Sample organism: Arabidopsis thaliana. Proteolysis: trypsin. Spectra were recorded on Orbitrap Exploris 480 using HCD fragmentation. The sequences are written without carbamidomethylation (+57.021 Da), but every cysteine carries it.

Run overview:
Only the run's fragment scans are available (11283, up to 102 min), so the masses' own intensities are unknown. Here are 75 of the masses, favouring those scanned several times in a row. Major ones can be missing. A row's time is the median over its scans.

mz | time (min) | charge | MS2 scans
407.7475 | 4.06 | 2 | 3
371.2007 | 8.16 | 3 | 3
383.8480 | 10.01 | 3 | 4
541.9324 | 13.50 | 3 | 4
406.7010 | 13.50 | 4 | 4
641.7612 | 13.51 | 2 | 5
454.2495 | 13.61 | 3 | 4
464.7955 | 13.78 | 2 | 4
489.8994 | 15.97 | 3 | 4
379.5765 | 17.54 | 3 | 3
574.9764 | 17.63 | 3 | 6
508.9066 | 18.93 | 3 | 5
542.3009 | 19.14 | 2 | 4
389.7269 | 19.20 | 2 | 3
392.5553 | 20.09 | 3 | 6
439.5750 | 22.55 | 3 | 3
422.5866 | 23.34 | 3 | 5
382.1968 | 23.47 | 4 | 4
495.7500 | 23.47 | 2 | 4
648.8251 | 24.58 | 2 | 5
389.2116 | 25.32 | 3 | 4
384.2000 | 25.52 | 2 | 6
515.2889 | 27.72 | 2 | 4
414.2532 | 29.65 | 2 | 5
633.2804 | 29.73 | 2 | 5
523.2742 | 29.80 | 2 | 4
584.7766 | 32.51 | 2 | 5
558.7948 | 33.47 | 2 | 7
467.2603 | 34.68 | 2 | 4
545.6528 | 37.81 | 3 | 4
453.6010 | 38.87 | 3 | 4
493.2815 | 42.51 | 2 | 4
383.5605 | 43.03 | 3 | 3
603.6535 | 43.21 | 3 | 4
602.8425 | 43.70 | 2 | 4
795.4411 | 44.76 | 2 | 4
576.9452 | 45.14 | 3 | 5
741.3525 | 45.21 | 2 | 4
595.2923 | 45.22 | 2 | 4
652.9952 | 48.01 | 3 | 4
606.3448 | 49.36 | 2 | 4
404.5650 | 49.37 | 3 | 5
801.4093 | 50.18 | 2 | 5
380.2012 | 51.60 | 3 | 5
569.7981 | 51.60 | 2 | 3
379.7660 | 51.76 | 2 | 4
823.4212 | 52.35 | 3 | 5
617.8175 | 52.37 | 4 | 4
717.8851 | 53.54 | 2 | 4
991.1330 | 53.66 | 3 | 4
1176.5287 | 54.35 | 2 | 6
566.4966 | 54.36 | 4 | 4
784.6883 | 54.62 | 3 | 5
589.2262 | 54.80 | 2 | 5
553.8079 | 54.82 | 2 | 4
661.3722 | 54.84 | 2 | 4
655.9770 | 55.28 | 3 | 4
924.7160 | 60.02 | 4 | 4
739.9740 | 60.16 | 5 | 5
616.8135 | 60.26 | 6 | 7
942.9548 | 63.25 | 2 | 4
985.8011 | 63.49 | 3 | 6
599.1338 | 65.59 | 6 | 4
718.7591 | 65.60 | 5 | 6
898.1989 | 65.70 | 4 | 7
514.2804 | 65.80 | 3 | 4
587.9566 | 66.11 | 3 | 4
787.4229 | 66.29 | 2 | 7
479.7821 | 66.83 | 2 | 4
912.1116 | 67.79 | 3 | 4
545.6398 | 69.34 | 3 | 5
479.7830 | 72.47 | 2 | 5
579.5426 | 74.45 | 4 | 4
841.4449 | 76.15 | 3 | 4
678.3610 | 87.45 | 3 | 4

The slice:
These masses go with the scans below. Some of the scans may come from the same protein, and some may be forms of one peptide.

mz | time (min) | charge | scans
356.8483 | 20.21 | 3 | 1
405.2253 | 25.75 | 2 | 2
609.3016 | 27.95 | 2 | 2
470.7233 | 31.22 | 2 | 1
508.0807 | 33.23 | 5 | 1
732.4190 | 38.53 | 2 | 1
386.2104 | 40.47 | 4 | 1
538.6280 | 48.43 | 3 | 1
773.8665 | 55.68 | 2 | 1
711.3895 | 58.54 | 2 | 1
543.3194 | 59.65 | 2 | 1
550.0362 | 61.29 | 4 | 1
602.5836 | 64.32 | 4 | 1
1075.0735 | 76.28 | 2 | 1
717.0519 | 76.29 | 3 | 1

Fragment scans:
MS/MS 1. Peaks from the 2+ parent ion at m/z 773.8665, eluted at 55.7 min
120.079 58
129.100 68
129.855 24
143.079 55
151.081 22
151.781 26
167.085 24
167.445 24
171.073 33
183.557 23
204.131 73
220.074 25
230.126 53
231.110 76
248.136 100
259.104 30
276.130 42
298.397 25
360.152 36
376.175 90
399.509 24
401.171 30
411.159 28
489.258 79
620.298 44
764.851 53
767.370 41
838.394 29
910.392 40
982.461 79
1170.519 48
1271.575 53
ID: QFTSTGSAFMIGDGK
Estimated confidence: 0.99
Competing matches: n/a
Protein: Protease Do-like 2, chloroplastic (DEGP2, O82261)
Peaks accounted for: 248.136 a2 | 376.175 y4 | 489.258 y5 | 982.461 y10 | 204.131 y2 | 129.100 y1-H2O | 120.079 immonium F | 1271.575 y13 | 764.851 precursor-H2O++ | 1170.519 y12 | 620.298 y6 | 276.130 b2 | 767.370 y7 | 360.152 b3-NH3 | 259.104 b2-NH3 | 838.394 y8

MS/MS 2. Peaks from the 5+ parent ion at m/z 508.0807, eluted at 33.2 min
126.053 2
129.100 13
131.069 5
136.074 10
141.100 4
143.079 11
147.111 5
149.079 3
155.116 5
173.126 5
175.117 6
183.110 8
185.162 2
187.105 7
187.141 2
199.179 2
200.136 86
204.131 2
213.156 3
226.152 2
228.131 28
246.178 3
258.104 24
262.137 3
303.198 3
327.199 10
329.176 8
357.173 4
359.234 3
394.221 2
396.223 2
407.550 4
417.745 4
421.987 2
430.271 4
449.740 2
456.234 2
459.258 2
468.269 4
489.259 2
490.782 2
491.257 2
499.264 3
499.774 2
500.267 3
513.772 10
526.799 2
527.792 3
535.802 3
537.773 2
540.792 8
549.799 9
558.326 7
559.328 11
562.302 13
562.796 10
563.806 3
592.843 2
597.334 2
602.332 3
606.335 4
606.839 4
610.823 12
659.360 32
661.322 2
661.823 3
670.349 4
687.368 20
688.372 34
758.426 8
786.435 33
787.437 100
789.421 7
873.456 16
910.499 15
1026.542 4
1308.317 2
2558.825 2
ID: unidentified

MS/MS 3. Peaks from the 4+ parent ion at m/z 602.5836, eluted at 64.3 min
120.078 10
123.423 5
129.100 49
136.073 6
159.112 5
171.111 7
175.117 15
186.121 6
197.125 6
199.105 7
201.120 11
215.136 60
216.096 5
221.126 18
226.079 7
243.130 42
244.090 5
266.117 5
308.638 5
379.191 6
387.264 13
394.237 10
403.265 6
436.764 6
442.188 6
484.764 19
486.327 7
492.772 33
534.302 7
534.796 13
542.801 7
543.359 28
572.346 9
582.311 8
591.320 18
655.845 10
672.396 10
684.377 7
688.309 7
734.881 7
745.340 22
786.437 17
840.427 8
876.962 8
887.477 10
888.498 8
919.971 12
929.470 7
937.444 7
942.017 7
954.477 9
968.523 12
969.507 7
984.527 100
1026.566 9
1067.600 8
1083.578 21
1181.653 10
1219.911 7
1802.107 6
ID: LENPALRECLKVPTNEGVLVR
Estimated confidence: 0.99
Competing matches: n/a
Protein: Protease Do-like 2, chloroplastic (DEGP2, O82261)
Peaks accounted for: 984.527 y9 | 215.136 a2 | 243.130 b2 | 492.772 y9++ | 543.359 y5 | 786.437 y7 | 175.117 y1 | 387.264 y3 | 968.523 y17-H2O++ | 887.477 y8 | 672.396 y6 | 876.962 y15-NH3++ | 684.377 y18+++ | 942.017 y16++ | 442.188 int. PTNE

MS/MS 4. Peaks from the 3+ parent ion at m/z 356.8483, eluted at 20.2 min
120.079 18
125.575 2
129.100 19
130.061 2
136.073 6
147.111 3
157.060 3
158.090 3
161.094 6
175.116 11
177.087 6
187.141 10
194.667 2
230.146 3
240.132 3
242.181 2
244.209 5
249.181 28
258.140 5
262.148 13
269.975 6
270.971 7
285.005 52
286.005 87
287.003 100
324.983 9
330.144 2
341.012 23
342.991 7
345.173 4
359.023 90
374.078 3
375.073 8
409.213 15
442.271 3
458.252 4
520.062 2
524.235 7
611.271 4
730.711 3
ID: KESLSDFSR
Estimated confidence: 0.90
Competing matches: n/a
Protein: Protease Do-like 2, chloroplastic (DEGP2, O82261)
Peaks accounted for: 120.079 immonium F | 409.213 y3 | 262.148 y2 | 175.116 y1 | 524.235 y4 | 258.140 b2 | 345.173 b3 | 611.271 y5 | 458.252 b4 | 158.090 y1-NH3 | 230.146 a2 | 240.132 b2-H2O

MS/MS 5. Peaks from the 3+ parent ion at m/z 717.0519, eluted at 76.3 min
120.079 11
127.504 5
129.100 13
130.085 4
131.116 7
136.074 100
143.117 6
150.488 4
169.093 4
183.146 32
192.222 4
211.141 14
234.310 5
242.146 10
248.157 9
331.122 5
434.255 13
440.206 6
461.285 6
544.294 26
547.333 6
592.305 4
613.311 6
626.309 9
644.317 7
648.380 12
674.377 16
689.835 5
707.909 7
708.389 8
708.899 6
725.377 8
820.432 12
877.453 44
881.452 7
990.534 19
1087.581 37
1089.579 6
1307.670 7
ID: LQDSVTVVGYPLGGDTISVTK
Estimated confidence: 0.99
Competing matches: n/a
Protein: Protease Do-like 2, chloroplastic (DEGP2, O82261)
Peaks accounted for: 136.074 immonium Y | 877.453 y9 | 1087.581 y11 | 183.146 int. PL-CO | 544.294 y11++ | 990.534 y10 | 211.141 int. PL | 129.100 y1-H2O | 434.255 y4 | 648.380 y6 | 820.432 y8 | 242.146 b2 | 626.309 b6-H2O | 248.157 y2 | 725.377 b7-H2O | 881.452 b9-H2O | 644.317 b6 | 1307.670 y13 | 547.333 y5 | 440.206 int. PLGGD | 331.122 int. QDS | 130.085 y1-NH3

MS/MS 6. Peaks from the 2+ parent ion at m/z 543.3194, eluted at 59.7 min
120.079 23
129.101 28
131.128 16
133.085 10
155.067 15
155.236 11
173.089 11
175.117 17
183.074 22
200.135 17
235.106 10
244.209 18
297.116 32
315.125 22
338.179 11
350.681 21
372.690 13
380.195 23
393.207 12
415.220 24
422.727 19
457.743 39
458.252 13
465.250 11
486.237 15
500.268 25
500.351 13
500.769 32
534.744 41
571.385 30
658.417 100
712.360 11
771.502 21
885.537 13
ID: EANISALVLR
Estimated confidence: 0.99
Competing matches: n/a
Protein: NF-X1-type zinc finger protein NFXL1 (NFXL1, Q9SY59)
Peaks accounted for: 658.417 y6 | 297.116 b3-H2O | 571.385 y5 | 183.074 b2-H2O | 315.125 b3 | 771.502 y7 | 175.117 y1 | 885.537 y8 | 500.351 y4 | 173.089 a2

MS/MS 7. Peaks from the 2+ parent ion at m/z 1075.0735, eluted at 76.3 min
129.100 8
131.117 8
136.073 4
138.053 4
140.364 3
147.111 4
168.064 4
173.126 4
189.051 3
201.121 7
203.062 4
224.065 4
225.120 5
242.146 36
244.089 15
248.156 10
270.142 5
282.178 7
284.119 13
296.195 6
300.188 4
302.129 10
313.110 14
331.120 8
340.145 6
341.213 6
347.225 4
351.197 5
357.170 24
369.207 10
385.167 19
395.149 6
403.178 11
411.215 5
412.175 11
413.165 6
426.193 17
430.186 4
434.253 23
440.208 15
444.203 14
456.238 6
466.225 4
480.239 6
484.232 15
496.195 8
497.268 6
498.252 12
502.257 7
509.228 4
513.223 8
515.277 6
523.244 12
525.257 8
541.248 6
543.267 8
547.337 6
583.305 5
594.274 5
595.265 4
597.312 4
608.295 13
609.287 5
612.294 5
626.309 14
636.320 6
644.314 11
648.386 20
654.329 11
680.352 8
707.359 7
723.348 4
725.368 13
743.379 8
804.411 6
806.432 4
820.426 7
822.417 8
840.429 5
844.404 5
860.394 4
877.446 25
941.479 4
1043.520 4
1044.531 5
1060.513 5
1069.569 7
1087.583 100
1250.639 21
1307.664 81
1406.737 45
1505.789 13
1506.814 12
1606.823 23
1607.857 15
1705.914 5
Same neutral mass as scan 5, in a different charge state and at about the same time. The peaks in common include scan 5's y2, y4, y5, y6, y8, y9, y11 and y13.
ID: LQDSVTVVGYPLGGDTISVTK
Estimated confidence: 0.99
Competing matches: n/a
Protein: Protease Do-like 2, chloroplastic (DEGP2, O82261)
Peaks accounted for: 1087.583 y11 | 1307.664 y13 | 1406.737 y14 | 242.146 b2 | 877.446 y9 | 357.170 b3 | 434.253 y4 | 1606.823 y16 | 1250.639 y12 | 648.386 y6 | 426.193 b4-H2O | 440.208 int. PLGGD | 244.089 int. QD | 313.110 int. QDS-H2O | 626.309 b6-H2O | 444.203 b4 | 725.368 b7-H2O | 1505.789 y15 | 284.119 int. DSV-H2O | 654.329 y13++ | 403.178 int. DSVT | 644.314 b6 | 248.156 y2 | 302.129 int. DSV | 331.120 int. QDS | 543.267 b5 | 129.100 y1-H2O | 743.379 b7 | 525.257 b5-H2O | 1069.569 y11-H2O | 820.426 y8 | 201.121 int. VT | 282.178 int. VTV-H2O | 340.145 b3-NH3 | 515.277 a5 | 547.337 y5 | 1705.914 y17 | 225.120 b2-NH3 | 1044.531 b10-H2O | 203.062 int. DS | 430.186 int. QDSV | 136.073 immonium Y | 173.126 int. VT-CO | 300.188 int. VTV | 147.111 y1 | 347.225 y3

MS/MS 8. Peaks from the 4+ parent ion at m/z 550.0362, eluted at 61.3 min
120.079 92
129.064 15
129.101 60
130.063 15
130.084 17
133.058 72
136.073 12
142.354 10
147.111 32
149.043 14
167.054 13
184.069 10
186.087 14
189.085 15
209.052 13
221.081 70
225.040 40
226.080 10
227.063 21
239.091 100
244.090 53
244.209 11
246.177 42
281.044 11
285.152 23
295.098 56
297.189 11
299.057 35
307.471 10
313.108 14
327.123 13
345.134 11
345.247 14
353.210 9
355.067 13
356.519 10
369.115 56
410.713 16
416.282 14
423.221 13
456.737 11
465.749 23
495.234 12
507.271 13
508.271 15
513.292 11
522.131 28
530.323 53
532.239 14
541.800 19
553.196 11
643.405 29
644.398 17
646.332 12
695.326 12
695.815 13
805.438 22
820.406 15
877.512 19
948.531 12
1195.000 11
ID: DQQTDPAKIHDASFLNAVVK
Estimated confidence: 0.90
Competing matches: n/a
Protein: Protease Do-like 2, chloroplastic (DEGP2, O82261)
Peaks accounted for: 120.079 immonium F | 129.101 y1-H2O | 530.323 y5 | 244.090 b2 | 246.177 y2 | 147.111 y1 | 643.405 y6 | 285.152 int. NAV | 227.063 b2-NH3 | 130.084 y1-NH3 | 416.282 y4 | 345.247 y3 | 327.123 int. QTD-H2O | 948.531 y9 | 513.292 y5-NH3 | 297.189 int. PAK | 345.134 int. QTD | 226.080 b2-H2O

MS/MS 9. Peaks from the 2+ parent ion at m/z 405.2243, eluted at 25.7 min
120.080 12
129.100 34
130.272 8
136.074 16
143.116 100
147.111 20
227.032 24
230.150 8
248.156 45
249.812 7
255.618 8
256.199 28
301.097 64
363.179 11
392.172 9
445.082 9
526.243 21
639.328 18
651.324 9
ID: AVLYDTK
Estimated confidence: 0.95
Competing matches: n/a
Protein: E3 ubiquitin-protein ligase APD1 (APD1, Q0WS06) (or a close relative)
Peaks accounted for: 143.116 a2 | 248.156 y2 | 256.199 a3 | 526.243 y4 | 147.111 y1 | 639.328 y5 | 136.074 immonium Y | 230.150 y2-H2O

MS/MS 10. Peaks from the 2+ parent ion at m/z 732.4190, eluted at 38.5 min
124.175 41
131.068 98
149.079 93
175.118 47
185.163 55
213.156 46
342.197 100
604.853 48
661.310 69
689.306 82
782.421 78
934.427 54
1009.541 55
ID: LVEILNPNNKPGR
Estimated confidence: 0.90
Competing matches: n/a
Protein: Phospho-2-dehydro-3-deoxyheptonate aldolase 1, chloroplastic (DHS1, P29976)
Peaks accounted for: 342.197 b3 | 782.421 y7 | 185.163 a2 | 1009.541 y9 | 175.118 y1 | 213.156 b2

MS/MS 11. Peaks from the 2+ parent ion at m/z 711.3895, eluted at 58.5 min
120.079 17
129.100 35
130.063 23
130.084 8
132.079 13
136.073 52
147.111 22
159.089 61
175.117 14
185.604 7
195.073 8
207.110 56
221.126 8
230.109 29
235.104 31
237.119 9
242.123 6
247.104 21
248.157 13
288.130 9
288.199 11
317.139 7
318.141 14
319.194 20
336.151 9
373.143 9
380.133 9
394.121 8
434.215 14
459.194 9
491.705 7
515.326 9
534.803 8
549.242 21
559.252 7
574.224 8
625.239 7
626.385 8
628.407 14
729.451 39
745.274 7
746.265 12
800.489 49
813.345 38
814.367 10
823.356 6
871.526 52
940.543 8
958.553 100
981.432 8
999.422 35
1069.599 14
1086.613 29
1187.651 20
ID: AYTQSAATLNLLR
Estimated confidence: 0.99
Competing matches: n/a
Protein: Phospho-2-dehydro-3-deoxyheptonate aldolase 1, chloroplastic (DHS1, P29976)
Peaks accounted for: 958.553 y9 | 207.110 a2 | 136.073 immonium Y | 871.526 y8 | 800.489 y7 | 729.451 y6 | 235.104 b2 | 230.109 int. TQ | 1086.613 y10 | 1187.651 y11 | 175.117 y1 | 318.141 b3-H2O | 628.407 y5 | 288.199 y2 | 336.151 b3 | 515.326 y4 | 534.803 y10-H2O++ | 940.543 y9-H2O

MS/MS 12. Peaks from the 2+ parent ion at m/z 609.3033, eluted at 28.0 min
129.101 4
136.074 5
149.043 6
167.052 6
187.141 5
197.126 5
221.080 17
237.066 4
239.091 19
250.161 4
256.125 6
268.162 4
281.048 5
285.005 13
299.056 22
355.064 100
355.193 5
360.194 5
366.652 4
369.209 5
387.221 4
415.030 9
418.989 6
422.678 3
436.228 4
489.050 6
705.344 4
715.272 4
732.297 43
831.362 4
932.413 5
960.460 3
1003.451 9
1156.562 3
ID: ITATVPCDAGGR
Estimated confidence: 0.90
Competing matches: n/a
Protein: NF-X1-type zinc finger protein NFXL1 (NFXL1, Q9SY59)
Peaks accounted for: 732.297 y7 | 1003.451 y10 | 197.126 b2-H2O | 932.413 y9 | 187.141 a2 | 360.194 y4 | 369.209 b4-H2O | 715.272 y7-NH3 | 268.162 b3-H2O | 387.221 b4 | 831.362 y8 | 366.652 y7++

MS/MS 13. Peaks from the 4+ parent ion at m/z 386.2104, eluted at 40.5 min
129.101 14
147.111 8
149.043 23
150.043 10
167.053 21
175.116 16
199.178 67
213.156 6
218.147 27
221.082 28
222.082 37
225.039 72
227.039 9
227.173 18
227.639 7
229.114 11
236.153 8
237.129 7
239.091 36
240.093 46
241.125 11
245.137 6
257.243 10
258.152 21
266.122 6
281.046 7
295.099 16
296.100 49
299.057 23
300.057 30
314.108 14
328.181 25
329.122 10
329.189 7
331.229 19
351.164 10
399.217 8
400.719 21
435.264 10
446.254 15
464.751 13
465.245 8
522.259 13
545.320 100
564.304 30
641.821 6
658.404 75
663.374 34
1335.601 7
ID: TRQLDGAHVEFLR
Estimated confidence: 0.99
Competing matches: n/a
Protein: Phospho-2-dehydro-3-deoxyheptonate aldolase 1, chloroplastic (DHS1, P29976) (or a close relative)
Peaks accounted for: 663.374 y5 | 564.304 y4 | 400.719 y6++ | 258.152 b2 | 175.116 y1 | 522.259 y9++ | 464.751 y8++ | 241.125 b2-NH3 | 435.264 y3

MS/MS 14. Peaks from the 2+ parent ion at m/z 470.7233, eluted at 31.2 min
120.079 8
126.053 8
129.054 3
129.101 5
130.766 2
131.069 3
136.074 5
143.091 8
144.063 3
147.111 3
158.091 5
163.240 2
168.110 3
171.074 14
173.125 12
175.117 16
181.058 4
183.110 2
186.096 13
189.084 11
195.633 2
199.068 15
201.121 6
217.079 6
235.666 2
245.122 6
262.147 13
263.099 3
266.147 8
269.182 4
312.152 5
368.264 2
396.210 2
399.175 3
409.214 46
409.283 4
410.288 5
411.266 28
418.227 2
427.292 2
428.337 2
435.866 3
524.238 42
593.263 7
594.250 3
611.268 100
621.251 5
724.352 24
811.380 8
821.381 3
Against scan 4, the neutral mass is about 128.09 Da lighter. Recurring here: that scan's y1, y2, y3, y4 and y5. Shifted by that mass: scan 4's b3 to 217.079 (b2 here).
ID: ESLSDFSR
Estimated confidence: 0.99
Competing matches: n/a
Protein: Protease Do-like 2, chloroplastic (DEGP2, O82261)
Peaks accounted for: 611.268 y5 | 409.214 y3 | 524.238 y4 | 724.352 y6 | 175.117 y1 | 199.068 b2-H2O | 262.147 y2 | 173.125 int. SL-CO | 189.084 a2 | 811.380 y7 | 120.079 immonium F | 593.263 y5-H2O | 201.121 int. SL | 217.079 b2 | 245.122 y2-NH3 | 312.152 b3-H2O | 158.091 y1-NH3 | 263.099 int. DF | 183.110 int. SL-H2O

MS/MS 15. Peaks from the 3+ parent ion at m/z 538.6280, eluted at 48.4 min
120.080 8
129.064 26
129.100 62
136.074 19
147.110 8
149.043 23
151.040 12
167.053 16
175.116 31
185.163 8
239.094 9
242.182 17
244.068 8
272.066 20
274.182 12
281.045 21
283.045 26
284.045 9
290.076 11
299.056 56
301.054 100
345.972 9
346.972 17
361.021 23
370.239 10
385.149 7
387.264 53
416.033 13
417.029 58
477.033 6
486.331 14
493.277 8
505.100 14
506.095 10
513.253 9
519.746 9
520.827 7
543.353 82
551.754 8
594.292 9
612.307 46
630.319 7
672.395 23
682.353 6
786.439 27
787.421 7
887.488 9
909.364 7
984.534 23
Relative to scan 3, this peptide measures about 793.44 Da lighter. The peaks in common include that scan's y1, y3, y5, y6, y7, y8 and y9.
ID: ECLKVPTNEGVLVR
Estimated confidence: 0.99
Competing matches: n/a
Protein: Protease Do-like 2, chloroplastic (DEGP2, O82261)
Peaks accounted for: 543.353 y5 | 387.264 y3 | 612.307 b5-H2O | 175.116 y1 | 786.439 y7 | 672.395 y6 | 984.534 y9 | 272.066 b2-H2O | 486.331 y4 | 274.182 y2 | 290.076 b2 | 370.239 y3-NH3 | 513.253 b4-H2O | 887.488 y8 | 385.149 b3-H2O | 630.319 b5

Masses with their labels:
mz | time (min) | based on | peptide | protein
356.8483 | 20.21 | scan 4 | KESLSDFSR | DEGP2
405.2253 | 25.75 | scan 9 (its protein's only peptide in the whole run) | AVLYDTK | APD1 (or a close relative) (rests on one peptide)
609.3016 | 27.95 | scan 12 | ITATVPCDAGGR | NFXL1
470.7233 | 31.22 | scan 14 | ESLSDFSR | DEGP2
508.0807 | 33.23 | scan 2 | no label | -
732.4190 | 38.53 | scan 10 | LVEILNPNNKPGR | DHS1
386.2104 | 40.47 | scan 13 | TRQLDGAHVEFLR | DHS1 (or a close relative)
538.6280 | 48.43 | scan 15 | ECLKVPTNEGVLVR | DEGP2
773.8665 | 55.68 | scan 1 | QFTSTGSAFMIGDGK | DEGP2
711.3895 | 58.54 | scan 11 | AYTQSAATLNLLR | DHS1
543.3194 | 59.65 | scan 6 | EANISALVLR | NFXL1
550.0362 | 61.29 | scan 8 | DQQTDPAKIHDASFLNAVVK | DEGP2
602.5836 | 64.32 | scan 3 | LENPALRECLKVPTNEGVLVR | DEGP2
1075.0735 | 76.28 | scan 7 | LQDSVTVVGYPLGGDTISVTK | DEGP2
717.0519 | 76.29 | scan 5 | LQDSVTVVGYPLGGDTISVTK | DEGP2

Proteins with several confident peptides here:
- Scans 1, 3, 4, 5, 7, 8, 14 and 15: 7 peptides of Protease Do-like 2, chloroplastic (DEGP2, O82261). These scans cover residues 92-120, 139-153, 216-236 and 330-350 of its 607 residues.
- Scans 6 and 12: 2 peptides of NF-X1-type zinc finger protein NFXL1 (NFXL1, Q9SY59). These scans cover residues 792-803 and 1009-1018 of its 1188 residues.
- Scans 10, 11 and 13: 3 peptides of Phospho-2-dehydro-3-deoxyheptonate aldolase 1, chloroplastic (DHS1, P29976). These scans cover residues 227-239, 339-351 and 373-385 of its 525 residues. 1 of the peptides could also come from a close relative.